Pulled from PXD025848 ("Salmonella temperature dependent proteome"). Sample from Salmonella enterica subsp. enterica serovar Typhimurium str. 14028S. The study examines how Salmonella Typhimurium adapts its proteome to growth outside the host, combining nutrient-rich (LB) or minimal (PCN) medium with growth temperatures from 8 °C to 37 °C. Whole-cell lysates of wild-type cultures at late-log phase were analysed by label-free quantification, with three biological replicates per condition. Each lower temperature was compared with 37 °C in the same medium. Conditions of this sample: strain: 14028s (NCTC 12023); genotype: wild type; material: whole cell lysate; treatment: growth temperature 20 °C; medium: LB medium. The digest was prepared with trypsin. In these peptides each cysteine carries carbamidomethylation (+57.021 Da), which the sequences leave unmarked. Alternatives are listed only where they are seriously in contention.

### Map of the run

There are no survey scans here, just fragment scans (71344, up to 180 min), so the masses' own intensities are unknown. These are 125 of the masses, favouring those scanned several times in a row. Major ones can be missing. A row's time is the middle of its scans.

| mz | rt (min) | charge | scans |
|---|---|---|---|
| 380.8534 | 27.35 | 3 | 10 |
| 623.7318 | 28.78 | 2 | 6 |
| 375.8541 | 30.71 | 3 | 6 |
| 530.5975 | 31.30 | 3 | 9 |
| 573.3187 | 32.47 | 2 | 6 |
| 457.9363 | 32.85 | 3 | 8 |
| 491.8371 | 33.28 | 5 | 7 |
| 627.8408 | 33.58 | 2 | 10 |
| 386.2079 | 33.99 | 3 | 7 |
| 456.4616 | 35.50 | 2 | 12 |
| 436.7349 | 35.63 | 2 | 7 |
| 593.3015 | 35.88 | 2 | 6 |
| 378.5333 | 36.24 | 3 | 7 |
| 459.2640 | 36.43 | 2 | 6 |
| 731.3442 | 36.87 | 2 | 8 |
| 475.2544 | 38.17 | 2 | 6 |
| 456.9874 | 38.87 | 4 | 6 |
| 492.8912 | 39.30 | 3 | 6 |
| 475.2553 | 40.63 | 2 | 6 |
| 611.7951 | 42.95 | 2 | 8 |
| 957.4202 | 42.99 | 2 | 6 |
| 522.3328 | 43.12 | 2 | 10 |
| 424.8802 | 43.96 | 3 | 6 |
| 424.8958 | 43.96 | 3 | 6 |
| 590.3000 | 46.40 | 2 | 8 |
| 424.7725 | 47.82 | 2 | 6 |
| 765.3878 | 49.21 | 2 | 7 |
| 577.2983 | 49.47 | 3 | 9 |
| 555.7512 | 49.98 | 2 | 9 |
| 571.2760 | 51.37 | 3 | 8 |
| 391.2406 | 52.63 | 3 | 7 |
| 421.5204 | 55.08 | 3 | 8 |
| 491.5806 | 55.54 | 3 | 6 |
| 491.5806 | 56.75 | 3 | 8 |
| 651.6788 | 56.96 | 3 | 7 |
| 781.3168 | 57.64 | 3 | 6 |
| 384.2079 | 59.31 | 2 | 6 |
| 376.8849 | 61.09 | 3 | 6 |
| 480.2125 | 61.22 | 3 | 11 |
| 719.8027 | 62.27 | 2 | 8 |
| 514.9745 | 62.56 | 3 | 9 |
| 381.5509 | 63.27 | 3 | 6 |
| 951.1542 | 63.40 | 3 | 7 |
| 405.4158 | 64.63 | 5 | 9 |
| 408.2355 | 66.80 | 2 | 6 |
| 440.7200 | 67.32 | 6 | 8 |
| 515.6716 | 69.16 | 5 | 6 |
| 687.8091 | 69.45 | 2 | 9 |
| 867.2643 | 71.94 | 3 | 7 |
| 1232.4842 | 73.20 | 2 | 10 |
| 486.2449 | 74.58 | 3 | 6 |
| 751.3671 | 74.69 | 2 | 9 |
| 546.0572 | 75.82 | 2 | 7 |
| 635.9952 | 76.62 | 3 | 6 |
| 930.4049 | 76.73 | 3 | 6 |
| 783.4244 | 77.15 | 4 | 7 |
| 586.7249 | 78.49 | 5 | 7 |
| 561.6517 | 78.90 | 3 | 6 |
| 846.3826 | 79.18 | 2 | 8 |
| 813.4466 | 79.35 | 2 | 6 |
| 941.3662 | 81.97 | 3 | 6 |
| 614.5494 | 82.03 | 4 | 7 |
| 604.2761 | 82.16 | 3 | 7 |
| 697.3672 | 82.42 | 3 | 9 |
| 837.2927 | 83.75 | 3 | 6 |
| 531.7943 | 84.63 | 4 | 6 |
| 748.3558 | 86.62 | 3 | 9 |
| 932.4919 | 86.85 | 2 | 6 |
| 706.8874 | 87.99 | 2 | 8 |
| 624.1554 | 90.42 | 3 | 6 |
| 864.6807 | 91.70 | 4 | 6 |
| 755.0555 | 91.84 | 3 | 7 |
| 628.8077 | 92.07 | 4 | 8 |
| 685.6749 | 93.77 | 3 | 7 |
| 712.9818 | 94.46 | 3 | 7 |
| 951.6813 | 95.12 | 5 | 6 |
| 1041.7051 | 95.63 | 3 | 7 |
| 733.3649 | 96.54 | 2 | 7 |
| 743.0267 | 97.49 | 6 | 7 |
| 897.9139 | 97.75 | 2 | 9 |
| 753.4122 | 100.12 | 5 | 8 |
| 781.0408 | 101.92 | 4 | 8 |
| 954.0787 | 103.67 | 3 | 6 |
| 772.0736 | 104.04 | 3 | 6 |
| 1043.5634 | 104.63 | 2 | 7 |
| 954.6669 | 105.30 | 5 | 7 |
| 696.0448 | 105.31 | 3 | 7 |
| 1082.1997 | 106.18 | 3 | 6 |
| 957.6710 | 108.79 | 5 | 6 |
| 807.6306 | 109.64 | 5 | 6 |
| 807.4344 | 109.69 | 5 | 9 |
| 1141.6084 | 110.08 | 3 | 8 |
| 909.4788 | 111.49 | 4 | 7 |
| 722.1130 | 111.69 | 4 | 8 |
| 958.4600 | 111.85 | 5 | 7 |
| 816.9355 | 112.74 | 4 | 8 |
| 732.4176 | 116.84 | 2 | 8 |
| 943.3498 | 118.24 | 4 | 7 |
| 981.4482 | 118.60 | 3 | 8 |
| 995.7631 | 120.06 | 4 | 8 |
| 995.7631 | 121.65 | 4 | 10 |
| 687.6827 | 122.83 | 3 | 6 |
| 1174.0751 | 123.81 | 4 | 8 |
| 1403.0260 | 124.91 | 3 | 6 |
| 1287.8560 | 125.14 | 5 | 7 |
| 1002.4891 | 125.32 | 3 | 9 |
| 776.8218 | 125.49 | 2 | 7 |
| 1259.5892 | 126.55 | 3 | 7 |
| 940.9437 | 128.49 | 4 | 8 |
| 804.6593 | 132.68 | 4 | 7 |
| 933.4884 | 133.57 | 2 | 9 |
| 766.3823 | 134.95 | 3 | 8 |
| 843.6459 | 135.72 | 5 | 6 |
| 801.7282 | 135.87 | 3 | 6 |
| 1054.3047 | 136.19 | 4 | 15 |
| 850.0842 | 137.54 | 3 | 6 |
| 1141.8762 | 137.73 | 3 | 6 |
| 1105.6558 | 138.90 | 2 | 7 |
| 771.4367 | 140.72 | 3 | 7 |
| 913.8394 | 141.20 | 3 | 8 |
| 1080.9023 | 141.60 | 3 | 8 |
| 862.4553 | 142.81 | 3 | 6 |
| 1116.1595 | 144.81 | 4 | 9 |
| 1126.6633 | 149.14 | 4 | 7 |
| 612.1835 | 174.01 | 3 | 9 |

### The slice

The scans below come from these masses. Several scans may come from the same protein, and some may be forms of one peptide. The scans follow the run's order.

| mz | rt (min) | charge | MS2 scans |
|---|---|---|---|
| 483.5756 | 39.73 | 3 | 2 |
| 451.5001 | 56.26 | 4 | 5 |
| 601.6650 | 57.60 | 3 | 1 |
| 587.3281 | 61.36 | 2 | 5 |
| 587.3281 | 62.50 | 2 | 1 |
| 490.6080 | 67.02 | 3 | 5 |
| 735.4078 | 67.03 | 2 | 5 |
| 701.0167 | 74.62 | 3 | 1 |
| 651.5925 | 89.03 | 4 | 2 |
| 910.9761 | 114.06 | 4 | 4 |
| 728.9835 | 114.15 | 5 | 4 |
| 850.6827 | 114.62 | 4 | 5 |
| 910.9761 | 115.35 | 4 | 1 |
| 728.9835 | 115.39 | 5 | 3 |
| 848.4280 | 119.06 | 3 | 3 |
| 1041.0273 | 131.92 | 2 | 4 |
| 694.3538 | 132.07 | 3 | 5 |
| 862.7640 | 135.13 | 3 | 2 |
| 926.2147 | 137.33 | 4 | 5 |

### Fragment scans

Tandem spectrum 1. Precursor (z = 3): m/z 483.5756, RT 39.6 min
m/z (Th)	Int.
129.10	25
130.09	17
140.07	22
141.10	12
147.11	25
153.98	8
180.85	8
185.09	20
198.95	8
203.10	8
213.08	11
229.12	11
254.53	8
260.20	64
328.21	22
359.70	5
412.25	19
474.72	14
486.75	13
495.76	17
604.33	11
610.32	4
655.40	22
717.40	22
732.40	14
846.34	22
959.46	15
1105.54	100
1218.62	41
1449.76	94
Peak assignments:
y(1): 147.11
y(2): 260.20
y(5): 604.33
y(8)^2: 495.76
y(9): 1105.54
y(10): 1218.62
y(1)-H2O: 129.10
y(1)-NH3: 130.09
y(8)-H2O^2: 486.75
b(2)-H2O: 213.08
a(2): 203.10
int LD: 229.12
Top hit: ETLDEEKQTDLK - 99%
Protein: Cytoplasmic protein (yciF, A0A0F6B221)

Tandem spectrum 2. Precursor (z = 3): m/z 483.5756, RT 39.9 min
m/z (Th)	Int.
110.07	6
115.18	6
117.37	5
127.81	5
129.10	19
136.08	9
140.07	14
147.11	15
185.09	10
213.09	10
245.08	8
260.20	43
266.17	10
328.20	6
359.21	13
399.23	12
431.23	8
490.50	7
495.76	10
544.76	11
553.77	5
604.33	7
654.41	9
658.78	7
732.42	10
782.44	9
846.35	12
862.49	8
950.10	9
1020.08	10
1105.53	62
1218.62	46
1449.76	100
Same precursor as scan 1 and at about the same time. The peaks in common include scan 1's y(1), y(2), y(5), y(8)^2, y(9) and y(10).
Peak assignments:
y(1): 147.11
y(2): 260.20
y(5): 604.33
y(6): 732.42
y(7)^2: 431.23
y(8)^2: 495.76
y(9): 1105.53
y(10): 1218.62
y(1)-H2O: 129.10
y(9)-NH3^2: 544.76
b(2)-H2O: 213.09
int DE: 245.08
Top hit: ETLDEEKQTDLK - 99%
Protein: Cytoplasmic protein (yciF, A0A0F6B221)

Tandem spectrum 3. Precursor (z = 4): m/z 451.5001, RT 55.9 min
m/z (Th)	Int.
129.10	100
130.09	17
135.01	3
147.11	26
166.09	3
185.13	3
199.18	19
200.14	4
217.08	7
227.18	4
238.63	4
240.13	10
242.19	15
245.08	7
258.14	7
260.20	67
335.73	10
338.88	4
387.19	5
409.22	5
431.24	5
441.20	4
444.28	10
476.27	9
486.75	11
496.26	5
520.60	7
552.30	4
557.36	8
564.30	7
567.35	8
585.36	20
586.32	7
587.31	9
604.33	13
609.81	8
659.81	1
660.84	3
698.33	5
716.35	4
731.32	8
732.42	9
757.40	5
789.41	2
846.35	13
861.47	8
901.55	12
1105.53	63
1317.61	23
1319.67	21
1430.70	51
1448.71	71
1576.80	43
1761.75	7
Relative to scan 1, the neutral mass is about 354.27 Da heavier. Shared peaks include scan 1's y(1), y(2) and y(5).
Peak assignments:
y(1): 147.11
y(2): 260.20
y(4): 476.27
y(5): 604.33
y(6): 732.42
y(7): 861.47
y(7)^2: 431.24
y(10)^2: 609.81
y(11): 1319.67
y(12): 1448.71
y(13): 1576.80
b(2): 227.18
b(5): 585.36
y(1)-H2O: 129.10
y(1)-NH3: 130.09
y(2)-H2O: 242.19
y(5)-H2O: 586.32
y(5)-NH3: 587.31
y(8)-H2O^2: 486.75
y(12)-H2O: 1430.70
y(12)-NH3^2: 716.35
b(5)-H2O: 567.35
a(2): 199.18
a(5): 557.36
int TD: 217.08
int KE-H2O: 240.13
int DE: 245.08
int KE: 258.14
int EEK: 387.19
Top hit: LLKETLDEEKQTDLK - 99%
Protein: Cytoplasmic protein (yciF, A0A0F6B221)

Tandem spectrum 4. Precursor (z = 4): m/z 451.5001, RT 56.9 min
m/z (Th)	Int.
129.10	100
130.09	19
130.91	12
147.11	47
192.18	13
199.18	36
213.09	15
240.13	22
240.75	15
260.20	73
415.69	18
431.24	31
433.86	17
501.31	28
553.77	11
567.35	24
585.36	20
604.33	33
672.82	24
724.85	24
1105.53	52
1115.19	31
Same precursor as scan 3. The peaks in common include scan 3's b(5), y(1), y(2), y(5) and y(7)^2.
Peak assignments:
y(1): 147.11
y(2): 260.20
y(5): 604.33
y(7)^2: 431.24
y(9): 1105.53
y(12)^2: 724.85
b(5): 585.36
y(1)-H2O: 129.10
y(1)-NH3: 130.09
b(5)-H2O: 567.35
a(2): 199.18
Top hit: LLKETLDEEKQTDLK - 99%
Protein: Cytoplasmic protein (yciF, A0A0F6B221)

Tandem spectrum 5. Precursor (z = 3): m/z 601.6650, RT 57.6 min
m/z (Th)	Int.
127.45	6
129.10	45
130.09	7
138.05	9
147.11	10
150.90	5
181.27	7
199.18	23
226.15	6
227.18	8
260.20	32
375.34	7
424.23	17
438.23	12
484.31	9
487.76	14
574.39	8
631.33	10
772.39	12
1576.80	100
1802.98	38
Same neutral mass as scan 3, at another charge, but 2 min later. The peaks in common include that scan's b(2), y(1), y(2) and y(13).
Peak assignments:
y(1): 147.11
y(2): 260.20
y(13): 1576.80
b(2): 227.18
b(4): 484.31
b(13)^2: 772.39
y(1)-H2O: 129.10
y(1)-NH3: 130.09
a(2): 199.18
prec: 1802.98
Top hit: LLKETLDEEKQTDLK - 90%
Protein: Cytoplasmic protein (yciF, A0A0F6B221)

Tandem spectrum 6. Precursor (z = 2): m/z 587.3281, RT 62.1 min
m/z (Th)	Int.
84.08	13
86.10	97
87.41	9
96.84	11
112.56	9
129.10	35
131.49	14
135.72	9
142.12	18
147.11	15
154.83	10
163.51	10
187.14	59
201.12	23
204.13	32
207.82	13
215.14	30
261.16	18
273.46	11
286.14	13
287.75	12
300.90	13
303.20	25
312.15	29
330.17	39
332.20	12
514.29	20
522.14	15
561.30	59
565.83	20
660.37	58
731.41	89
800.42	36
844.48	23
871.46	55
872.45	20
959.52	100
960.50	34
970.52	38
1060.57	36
Peak assignments:
y(1): 147.11
y(2): 261.16
y(5): 561.30
y(6): 660.37
y(7): 731.41
y(8): 844.48
y(9): 959.52
y(10): 1060.57
b(2): 215.14
b(3): 330.17
b(5): 514.29
y(1)-H2O: 129.10
b(3)-H2O: 312.15
a(2): 187.14
K-NH3 immonium: 84.08
L/I immonium: 86.10
Top hit: LTDLAVSNVNK - 99%
Protein: Cytoplasmic protein (yciF, A0A0F6B221)

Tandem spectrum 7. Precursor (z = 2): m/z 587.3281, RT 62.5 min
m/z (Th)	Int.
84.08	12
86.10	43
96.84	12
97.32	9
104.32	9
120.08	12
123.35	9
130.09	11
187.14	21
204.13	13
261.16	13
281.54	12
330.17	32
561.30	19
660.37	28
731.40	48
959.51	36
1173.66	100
The same precursor as scan 6 and at about the same time. Recurring here: that scan's b(3), y(2), y(5), y(6), y(7) and y(9).
Peak assignments:
y(2): 261.16
y(5): 561.30
y(6): 660.37
y(7): 731.40
y(9): 959.51
b(3): 330.17
y(1)-NH3: 130.09
a(2): 187.14
K-NH3 immonium: 84.08
L/I immonium: 86.10
Top hit: LTDLAVSNVNK - 99%
Protein: Cytoplasmic protein (yciF, A0A0F6B221)

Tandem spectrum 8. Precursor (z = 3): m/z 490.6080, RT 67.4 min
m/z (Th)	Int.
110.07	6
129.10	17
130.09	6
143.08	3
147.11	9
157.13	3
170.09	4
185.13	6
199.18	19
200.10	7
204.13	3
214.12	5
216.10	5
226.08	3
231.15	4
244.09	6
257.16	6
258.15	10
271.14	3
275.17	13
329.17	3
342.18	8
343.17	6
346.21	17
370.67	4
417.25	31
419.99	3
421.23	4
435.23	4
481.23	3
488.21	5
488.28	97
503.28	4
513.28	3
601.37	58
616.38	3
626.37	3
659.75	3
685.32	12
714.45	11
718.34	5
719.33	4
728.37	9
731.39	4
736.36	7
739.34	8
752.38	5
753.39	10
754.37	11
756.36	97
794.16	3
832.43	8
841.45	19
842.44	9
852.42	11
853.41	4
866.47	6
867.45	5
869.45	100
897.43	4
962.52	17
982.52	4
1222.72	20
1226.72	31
Peak assignments:
y(1): 147.11
y(2): 275.17
y(3): 346.21
y(4): 417.25
y(5): 488.28
y(6): 601.37
y(7): 714.45
y(12): 1226.72
b(2): 244.09
b(6): 685.32
b(7): 756.36
b(8): 869.45
b(8)^2: 435.23
b(9): 982.52
y(1)-H2O: 129.10
y(1)-NH3: 130.09
y(2)-H2O: 257.16
y(2)-NH3: 258.15
b(2)-H2O: 226.08
b(7)-NH3: 739.34
b(8)-NH3: 852.42
a(2): 216.10
a(7): 728.37
a(8): 841.45
int AA: 143.08
int AL-CO: 157.13
int AL: 185.13
int AQ: 200.10
int AAA: 214.12
int AAQ: 271.14
int AAAQ: 342.18
Top hit: NEVRDAALIAAAQK - 99%
Protein: Cytoplasmic protein (yciF, A0A0F6B221)

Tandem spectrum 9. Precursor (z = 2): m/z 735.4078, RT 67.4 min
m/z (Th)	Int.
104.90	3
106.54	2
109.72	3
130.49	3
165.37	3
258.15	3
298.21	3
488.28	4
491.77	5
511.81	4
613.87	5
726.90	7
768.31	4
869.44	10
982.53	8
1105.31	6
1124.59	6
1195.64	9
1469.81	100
Same neutral mass as scan 8, in a different charge state and at about the same time. The peaks in common include scan 8's b(8), b(9) and y(5).
Peak assignments:
y(5): 488.28
y(12)^2: 613.87
b(8): 869.44
b(9): 982.53
b(9)^2: 491.77
b(11): 1124.59
b(12): 1195.64
y(2)-NH3: 258.15
prec-NH3^2: 726.90
prec: 1469.81
int ALI: 298.21
Top hit: NEVRDAALIAAAQK - 90%
Protein: Cytoplasmic protein (yciF, A0A0F6B221)

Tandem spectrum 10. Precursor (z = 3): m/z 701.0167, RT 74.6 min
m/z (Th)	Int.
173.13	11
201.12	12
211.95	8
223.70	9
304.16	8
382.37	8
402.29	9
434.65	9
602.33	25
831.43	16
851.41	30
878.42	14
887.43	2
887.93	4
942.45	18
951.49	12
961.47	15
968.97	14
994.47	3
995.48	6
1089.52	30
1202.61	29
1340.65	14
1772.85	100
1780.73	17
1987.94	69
Peak assignments:
y(2): 304.16
y(5): 602.33
y(7): 831.43
y(9): 1089.52
y(10): 1202.61
y(14)^2: 851.41
y(15): 1772.85
y(17): 1987.94
y(17)^2: 994.47
b(2): 201.12
y(8)-H2O: 942.45
y(15)-NH3^2: 878.42
b(9)-NH3: 995.48
a(2): 173.13
Top hit: LSQAFQSHLEETQGQIER - 99%
Protein: Cytoplasmic protein (yciF, A0A0F6B221)

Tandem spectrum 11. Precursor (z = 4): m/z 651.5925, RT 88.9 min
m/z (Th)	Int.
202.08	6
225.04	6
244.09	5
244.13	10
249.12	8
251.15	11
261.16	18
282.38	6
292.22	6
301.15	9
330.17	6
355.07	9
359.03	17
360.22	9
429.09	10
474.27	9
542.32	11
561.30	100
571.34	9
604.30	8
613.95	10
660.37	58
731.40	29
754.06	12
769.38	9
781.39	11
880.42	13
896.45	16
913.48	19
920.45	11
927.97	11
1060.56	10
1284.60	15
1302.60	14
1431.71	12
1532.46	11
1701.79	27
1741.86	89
Compared with scan 6, the neutral mass is about 1429.70 Da heavier. The peaks in common include that scan's y(2), y(5), y(6), y(7) and y(10).
Peak assignments:
y(2): 261.16
y(3): 360.22
y(4): 474.27
y(5): 561.30
y(6): 660.37
y(7): 731.40
y(10): 1060.56
y(20)^3: 754.06
b(11): 1302.60
b(15)^2: 880.42
y(2)-NH3: 244.13
b(11)-H2O: 1284.60
b(15)-H2O: 1741.86
b(16)-H2O^2: 927.97
int SN: 202.08
int VSN: 301.15
int TLD: 330.17
Top hit: ETLDEEKQTDLKLTDLAVSNVNK - 90%
Protein: Cytoplasmic protein (yciF, A0A0F6B221)

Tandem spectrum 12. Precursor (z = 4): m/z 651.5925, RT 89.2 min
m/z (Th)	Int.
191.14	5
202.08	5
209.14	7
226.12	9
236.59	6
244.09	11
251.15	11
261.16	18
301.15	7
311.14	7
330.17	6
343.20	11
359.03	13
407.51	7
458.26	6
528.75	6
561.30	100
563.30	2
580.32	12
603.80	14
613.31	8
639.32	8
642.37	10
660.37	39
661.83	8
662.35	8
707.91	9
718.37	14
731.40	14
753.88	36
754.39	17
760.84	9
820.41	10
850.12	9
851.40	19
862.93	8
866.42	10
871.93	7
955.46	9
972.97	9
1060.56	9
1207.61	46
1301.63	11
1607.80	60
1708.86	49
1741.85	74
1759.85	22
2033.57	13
Same precursor as scan 11 and at about the same time. Shared peaks include scan 11's y(2), y(5), y(6), y(7) and y(10).
Peak assignments:
y(2): 261.16
y(5): 561.30
y(6): 660.37
y(7): 731.40
y(10): 1060.56
y(13)^2: 707.91
b(15): 1759.85
y(3)-NH3: 343.20
y(6)-H2O: 642.37
b(9)-H2O^2: 528.75
b(15)-H2O: 1741.85
b(15)-NH3^2: 871.93
int VSN: 301.15
int TLD: 330.17
int TDLK: 458.26
Top hit: ETLDEEKQTDLKLTDLAVSNVNK - 90%
Protein: Cytoplasmic protein (yciF, A0A0F6B221)

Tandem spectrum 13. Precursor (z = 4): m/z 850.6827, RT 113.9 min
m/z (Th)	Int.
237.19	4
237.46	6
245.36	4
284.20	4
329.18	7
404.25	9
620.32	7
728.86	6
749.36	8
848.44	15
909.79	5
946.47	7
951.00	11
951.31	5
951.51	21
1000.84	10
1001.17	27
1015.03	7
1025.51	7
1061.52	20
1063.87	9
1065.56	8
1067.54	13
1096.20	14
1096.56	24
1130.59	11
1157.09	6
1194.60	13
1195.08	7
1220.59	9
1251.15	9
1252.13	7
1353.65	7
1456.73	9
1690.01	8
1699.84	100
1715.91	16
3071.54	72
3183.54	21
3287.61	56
Peak assignments:
y(4): 404.25
y(6): 620.32
y(7): 749.36
y(8): 848.44
y(15): 1715.91
y(17)^2: 951.00
y(18)^2: 1015.03
y(19)^2: 1065.56
y(21)^2: 1194.60
y(22)^2: 1251.15
y(26)^3: 1000.84
y(27): 3071.54
y(29)^3: 1096.20
b(3): 329.18
b(12)-H2O: 1353.65
y(26)^3 M+1: 1001.17
Top hit: LSQAFQSHLEETQGQIERIDQIVESESGIK - 90%
Protein: Cytoplasmic protein (yciF, A0A0F6B221)

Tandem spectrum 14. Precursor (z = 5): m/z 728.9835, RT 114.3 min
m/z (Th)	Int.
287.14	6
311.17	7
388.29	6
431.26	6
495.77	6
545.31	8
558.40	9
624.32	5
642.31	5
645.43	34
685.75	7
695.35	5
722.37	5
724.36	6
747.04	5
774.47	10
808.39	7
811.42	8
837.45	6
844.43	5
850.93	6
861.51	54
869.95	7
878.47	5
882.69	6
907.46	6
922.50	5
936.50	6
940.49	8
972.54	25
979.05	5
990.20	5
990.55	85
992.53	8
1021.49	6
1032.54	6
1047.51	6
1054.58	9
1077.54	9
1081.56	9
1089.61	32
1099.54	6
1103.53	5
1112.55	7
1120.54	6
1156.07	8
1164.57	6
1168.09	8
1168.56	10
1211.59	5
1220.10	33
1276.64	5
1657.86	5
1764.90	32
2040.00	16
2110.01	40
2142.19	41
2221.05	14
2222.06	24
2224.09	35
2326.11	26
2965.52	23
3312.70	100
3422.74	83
Relative to scan 13, this peptide measures about 241.18 Da heavier. Moved by the same mass: that scan's y(4) to 645.43 (y(6) here), y(6) to 861.51 (y(8) here), y(7) to 990.55 (y(9) here), y(8) to 1089.61 (y(10) here), y(27) to 3312.70 (y(29) here).
Peak assignments:
y(3): 388.29
y(5): 558.40
y(6): 645.43
y(7): 774.47
y(8): 861.51
y(8)^2: 431.26
y(9): 990.55
y(9)^2: 495.77
y(10): 1089.61
y(10)^2: 545.31
y(16)^2: 922.50
y(17)^2: 979.05
y(19): 2142.19
y(29): 3312.70
b(20)^2: 1156.07
b(21)^2: 1220.10
b(22)^2: 1276.64
b(28)^3: 1047.51
y(9)-H2O: 972.54
y(30)-H2O: 3422.74
b(3)-H2O: 311.17
b(21)-NH3^2: 1211.59
int SQA: 287.14
Top hit: LSQAFQSHLEETQGQIERIDQIVESESGIKLK - 90%
Protein: Cytoplasmic protein (yciF, A0A0F6B221)

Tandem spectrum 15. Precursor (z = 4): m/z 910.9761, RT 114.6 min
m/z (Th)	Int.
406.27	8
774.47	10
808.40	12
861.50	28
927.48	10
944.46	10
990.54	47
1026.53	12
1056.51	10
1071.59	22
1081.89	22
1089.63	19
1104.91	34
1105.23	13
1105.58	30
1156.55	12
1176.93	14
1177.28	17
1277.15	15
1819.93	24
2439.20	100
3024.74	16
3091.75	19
Same neutral mass as scan 14, in a different charge state and at about the same time. The peaks in common include that scan's y(7), y(8), y(9) and y(10).
Peak assignments:
y(7): 774.47
y(8): 861.50
y(9): 990.54
y(10): 1089.63
y(19)^2: 1071.59
y(29)^3: 1104.91
b(21): 2439.20
b(24)^3: 927.48
Top hit: LSQAFQSHLEETQGQIERIDQIVESESGIKLK - 60%
Protein: Cytoplasmic protein (yciF, A0A0F6B221), if the peptide is right

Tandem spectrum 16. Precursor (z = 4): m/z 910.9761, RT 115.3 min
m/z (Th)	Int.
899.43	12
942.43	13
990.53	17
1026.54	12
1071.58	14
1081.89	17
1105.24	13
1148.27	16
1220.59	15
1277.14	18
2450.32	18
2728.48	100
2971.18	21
Peak assignments:
y(9): 990.53
y(19)^2: 1071.58
b(8): 899.43
Top hit: LSQAFQSHLEETQGQIERIDQIVESESGIKLK - 60%
Protein: Cytoplasmic protein (yciF, A0A0F6B221), if the peptide is right

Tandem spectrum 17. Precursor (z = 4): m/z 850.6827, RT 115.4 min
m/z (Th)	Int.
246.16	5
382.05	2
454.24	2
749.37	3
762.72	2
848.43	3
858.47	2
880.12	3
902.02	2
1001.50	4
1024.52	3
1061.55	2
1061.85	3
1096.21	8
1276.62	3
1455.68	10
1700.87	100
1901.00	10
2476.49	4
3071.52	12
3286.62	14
The same precursor as scan 13. Recurring here: scan 13's y(7), y(8), y(27) and y(29)^3.
Peak assignments:
y(7): 749.37
y(8): 848.43
y(15)^2: 858.47
y(17): 1901.00
y(23)^3: 880.12
y(27): 3071.52
y(27)^3: 1024.52
y(29): 3286.62
y(29)^3: 1096.21
b(22)^2: 1276.62
Top hit: LSQAFQSHLEETQGQIERIDQIVESESGIK - 60%
Protein: Cytoplasmic protein (yciF, A0A0F6B221), if the peptide is right

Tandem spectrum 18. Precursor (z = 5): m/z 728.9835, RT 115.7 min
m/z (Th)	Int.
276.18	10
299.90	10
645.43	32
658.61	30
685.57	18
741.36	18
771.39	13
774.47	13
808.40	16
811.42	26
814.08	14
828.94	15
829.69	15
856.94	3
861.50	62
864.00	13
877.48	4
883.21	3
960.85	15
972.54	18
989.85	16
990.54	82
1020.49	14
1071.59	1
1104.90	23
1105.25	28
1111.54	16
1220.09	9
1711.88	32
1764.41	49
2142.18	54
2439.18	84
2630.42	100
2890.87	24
The same precursor as scan 14. Recurring here: scan 14's b(21)^2, y(6), y(7), y(8), y(9) and y(19).
Peak assignments:
y(6): 645.43
y(7): 774.47
y(8): 861.50
y(9): 990.54
y(19): 2142.18
y(19)^2: 1071.59
y(29)^3: 1104.90
y(31)^2: 1764.41
b(21): 2439.18
b(21)^2: 1220.09
y(9)-H2O: 972.54
y(30)-H2O^2: 1711.88
b(13)-H2O^2: 741.36
Top hit: LSQAFQSHLEETQGQIERIDQIVESESGIKLK - 90%
Protein: Cytoplasmic protein (yciF, A0A0F6B221)

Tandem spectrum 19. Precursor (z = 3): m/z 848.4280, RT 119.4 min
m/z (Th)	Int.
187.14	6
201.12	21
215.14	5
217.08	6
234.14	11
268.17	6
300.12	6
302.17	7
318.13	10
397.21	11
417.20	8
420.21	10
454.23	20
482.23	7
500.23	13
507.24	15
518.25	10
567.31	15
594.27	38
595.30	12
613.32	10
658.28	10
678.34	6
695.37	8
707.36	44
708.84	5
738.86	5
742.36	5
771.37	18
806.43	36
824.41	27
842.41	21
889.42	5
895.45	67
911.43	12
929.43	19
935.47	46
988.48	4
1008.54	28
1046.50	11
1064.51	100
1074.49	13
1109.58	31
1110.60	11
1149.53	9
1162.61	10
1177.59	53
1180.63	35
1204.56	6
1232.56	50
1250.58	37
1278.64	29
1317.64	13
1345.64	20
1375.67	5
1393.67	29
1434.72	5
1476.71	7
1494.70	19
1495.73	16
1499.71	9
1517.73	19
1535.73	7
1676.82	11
Peak assignments:
y(2): 234.14
y(3): 397.21
y(4): 454.23
y(5): 567.31
y(6): 695.37
y(7): 824.41
y(8): 895.45
y(9): 1008.54
y(10): 1109.58
y(11): 1180.63
b(5): 658.28
b(6): 771.37
b(7): 842.41
b(8): 929.43
b(10): 1149.53
b(11): 1250.58
b(14): 1535.73
y(6)-NH3: 678.34
y(11)-H2O: 1162.61
b(8)-H2O: 911.43
b(9)-H2O: 1074.49
b(11)-H2O: 1232.56
b(12)-H2O: 1345.64
b(13)-H2O^2: 708.84
b(14)-H2O: 1517.73
a(2): 201.12
int TL-CO: 187.14
int TL: 215.14
Top hit: VEHYEIASYGTLATLAEQLGYSK - 99%
Protein: Cytoplasmic protein (yciF, A0A0F6B221)
Probably co-isolated: SLTDTLEEVLSSSGEK [z=2] - b(3) 302.17, b(4) 417.20, y(4) 420.21, y(5) 507.24, b(5) 518.25, y(6) 594.27, y(7) 707.36, y(8) 806.43, b(8) 889.42, y(9) 935.47, b(9) 988.48, y(10) 1064.51, y(11) 1177.59, y(12) 1278.64, y(13) 1393.67

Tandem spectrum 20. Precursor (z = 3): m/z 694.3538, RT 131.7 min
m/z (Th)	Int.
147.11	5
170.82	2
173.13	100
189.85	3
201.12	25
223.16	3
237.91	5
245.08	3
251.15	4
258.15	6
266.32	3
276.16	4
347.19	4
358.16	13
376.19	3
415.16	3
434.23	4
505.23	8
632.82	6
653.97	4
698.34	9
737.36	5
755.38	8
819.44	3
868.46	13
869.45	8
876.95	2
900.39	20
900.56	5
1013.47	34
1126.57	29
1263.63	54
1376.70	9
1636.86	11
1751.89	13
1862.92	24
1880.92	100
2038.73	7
Peak assignments:
y(1): 147.11
y(2): 276.16
y(3): 347.19
y(4): 434.23
y(6): 698.34
y(8): 900.39
y(9): 1013.47
y(10): 1126.57
y(11): 1263.63
y(12): 1376.70
y(14): 1636.86
y(15): 1751.89
y(16): 1880.92
b(2): 201.12
y(2)-H2O: 258.15
y(16)-H2O: 1862.92
a(2): 173.13
int IH-CO: 223.16
int ED: 245.08
int IH: 251.15
int EDL: 358.16
int DLF: 376.19
int EDLF: 505.23
Top hit: TVEDLFIHLLSDTYSAEK - 99%
Protein: Cytoplasmic protein (yciF, A0A0F6B221)

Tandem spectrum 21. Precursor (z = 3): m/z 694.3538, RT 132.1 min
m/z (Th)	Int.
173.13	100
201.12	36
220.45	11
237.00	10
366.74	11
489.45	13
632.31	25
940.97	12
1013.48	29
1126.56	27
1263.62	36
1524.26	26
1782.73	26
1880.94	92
The same precursor as scan 20 and at about the same time. Recurring here: that scan's b(2), y(9), y(10), y(11) and y(16).
Peak assignments:
y(9): 1013.48
y(10): 1126.56
y(11): 1263.62
y(11)^2: 632.31
y(16): 1880.94
y(16)^2: 940.97
b(2): 201.12
a(2): 173.13
Top hit: TVEDLFIHLLSDTYSAEK - 60%
Protein: Cytoplasmic protein (yciF, A0A0F6B221), if the peptide is right

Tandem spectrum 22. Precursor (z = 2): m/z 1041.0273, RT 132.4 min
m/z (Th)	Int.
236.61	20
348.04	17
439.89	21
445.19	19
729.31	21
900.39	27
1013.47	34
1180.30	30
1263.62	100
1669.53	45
Same neutral mass as scan 20, at another charge. Shared peaks include scan 20's y(8), y(9) and y(11).
Peak assignments:
y(8): 900.39
y(9): 1013.47
y(11): 1263.62
b(4): 445.19
Top hit: TVEDLFIHLLSDTYSAEK - 60%
Protein: Cytoplasmic protein (yciF, A0A0F6B221), if the peptide is right

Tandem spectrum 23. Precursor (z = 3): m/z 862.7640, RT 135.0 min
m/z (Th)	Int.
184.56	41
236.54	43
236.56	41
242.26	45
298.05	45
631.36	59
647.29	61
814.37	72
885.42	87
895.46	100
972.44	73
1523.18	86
Peak assignments:
y(8): 895.46
b(6): 814.37
b(7): 885.42
b(8): 972.44
b(11)^2: 647.29
Top hit: [+43.0058]-VEHYEIASYGTLATLAEQLGYSK - 30%
Protein: Cytoplasmic protein (yciF, A0A0F6B221), if the peptide is right

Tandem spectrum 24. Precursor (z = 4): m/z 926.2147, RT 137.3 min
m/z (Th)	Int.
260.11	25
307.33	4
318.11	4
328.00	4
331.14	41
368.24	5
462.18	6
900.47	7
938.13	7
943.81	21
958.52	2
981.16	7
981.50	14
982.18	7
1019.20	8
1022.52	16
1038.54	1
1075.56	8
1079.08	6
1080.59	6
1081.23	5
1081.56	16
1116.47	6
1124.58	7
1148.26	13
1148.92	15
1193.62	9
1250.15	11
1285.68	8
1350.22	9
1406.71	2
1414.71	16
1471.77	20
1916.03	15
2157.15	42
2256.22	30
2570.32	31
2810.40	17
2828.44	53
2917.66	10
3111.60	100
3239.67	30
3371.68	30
Peak assignments:
y(19)^2: 1022.52
y(20): 2157.15
y(20)^2: 1079.08
y(21): 2256.22
y(23)^2: 1250.15
y(24): 2570.32
y(24)^2: 1285.68
y(25)^2: 1350.22
y(25)^3: 900.47
y(26): 2828.44
y(26)^2: 1414.71
y(27)^3: 981.16
y(29): 3111.60
y(31): 3371.68
y(31)^3: 1124.58
y(32)^3: 1148.26
b(2): 260.11
b(3): 331.14
b(4): 462.18
y(26)-H2O: 2810.40
int MEG: 318.11
y(27)^3 M+1: 981.50
Top hit: CVAMEGLIEEANEVIESTEKNEVRDAALIAAAQK - 90%
Protein: Cytoplasmic protein (yciF, A0A0F6B221)

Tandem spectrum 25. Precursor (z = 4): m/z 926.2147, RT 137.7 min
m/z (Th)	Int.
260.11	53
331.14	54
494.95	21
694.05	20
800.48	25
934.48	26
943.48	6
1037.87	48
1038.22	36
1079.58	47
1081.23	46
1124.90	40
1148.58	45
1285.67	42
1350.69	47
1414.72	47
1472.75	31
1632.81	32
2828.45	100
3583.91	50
The same precursor as scan 24 and at about the same time. Shared peaks include scan 24's b(2), b(3), y(24)^2, y(26) and y(26)^2.
Peak assignments:
y(24)^2: 1285.67
y(26): 2828.45
y(26)^2: 1414.72
y(26)^3: 943.48
y(29)^3: 1037.87
b(2): 260.11
b(3): 331.14
Top hit: CVAMEGLIEEANEVIESTEKNEVRDAALIAAAQK - 60%
Protein: Cytoplasmic protein (yciF, A0A0F6B221), if the peptide is right

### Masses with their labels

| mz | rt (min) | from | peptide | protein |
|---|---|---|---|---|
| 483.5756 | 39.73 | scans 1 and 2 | ETLDEEKQTDLK | yciF |
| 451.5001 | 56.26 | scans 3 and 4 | LLKETLDEEKQTDLK | yciF |
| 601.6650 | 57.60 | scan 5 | LLKETLDEEKQTDLK | yciF |
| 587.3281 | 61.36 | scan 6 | LTDLAVSNVNK | yciF |
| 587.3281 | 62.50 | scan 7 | LTDLAVSNVNK | yciF |
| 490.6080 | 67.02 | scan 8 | NEVRDAALIAAAQK | yciF |
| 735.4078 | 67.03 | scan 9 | NEVRDAALIAAAQK | yciF |
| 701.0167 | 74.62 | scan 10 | LSQAFQSHLEETQGQIER | yciF |
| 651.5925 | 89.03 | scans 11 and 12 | ETLDEEKQTDLKLTDLAVSNVNK | yciF |
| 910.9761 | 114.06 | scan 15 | LSQAFQSHLEETQGQIERIDQIVESESGIKLK (uncertain) | yciF, if the peptide is right |
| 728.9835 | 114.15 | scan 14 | LSQAFQSHLEETQGQIERIDQIVESESGIKLK | yciF |
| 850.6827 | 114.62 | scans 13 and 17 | LSQAFQSHLEETQGQIERIDQIVESESGIK | yciF |
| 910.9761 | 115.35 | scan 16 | LSQAFQSHLEETQGQIERIDQIVESESGIKLK (uncertain) | yciF, if the peptide is right |
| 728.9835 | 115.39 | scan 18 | LSQAFQSHLEETQGQIERIDQIVESESGIKLK | yciF |
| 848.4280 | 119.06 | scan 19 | VEHYEIASYGTLATLAEQLGYSK | yciF |
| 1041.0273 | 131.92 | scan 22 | TVEDLFIHLLSDTYSAEK (uncertain) | yciF, if the peptide is right |
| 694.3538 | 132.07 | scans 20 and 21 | TVEDLFIHLLSDTYSAEK | yciF |
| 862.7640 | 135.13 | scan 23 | [+43.0058]-VEHYEIASYGTLATLAEQLGYSK (only a guess) | yciF, if the peptide is right |
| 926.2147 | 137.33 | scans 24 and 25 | CVAMEGLIEEANEVIESTEKNEVRDAALIAAAQK | yciF |

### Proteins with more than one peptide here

- Scans 1, 2, 3, 4, 5, 6, 7, 8, 9, 10, 11, 12, 13, 14, 18, 19, 20 and 24: 11 peptides of Cytoplasmic protein (yciF, A0A0F6B221). These scans cover residues 5-22, 40-71, 75-131 and 135-160 of its 167 residues. Scans 15, 16, 17, 21, 22, 23 and 25 may belong here too.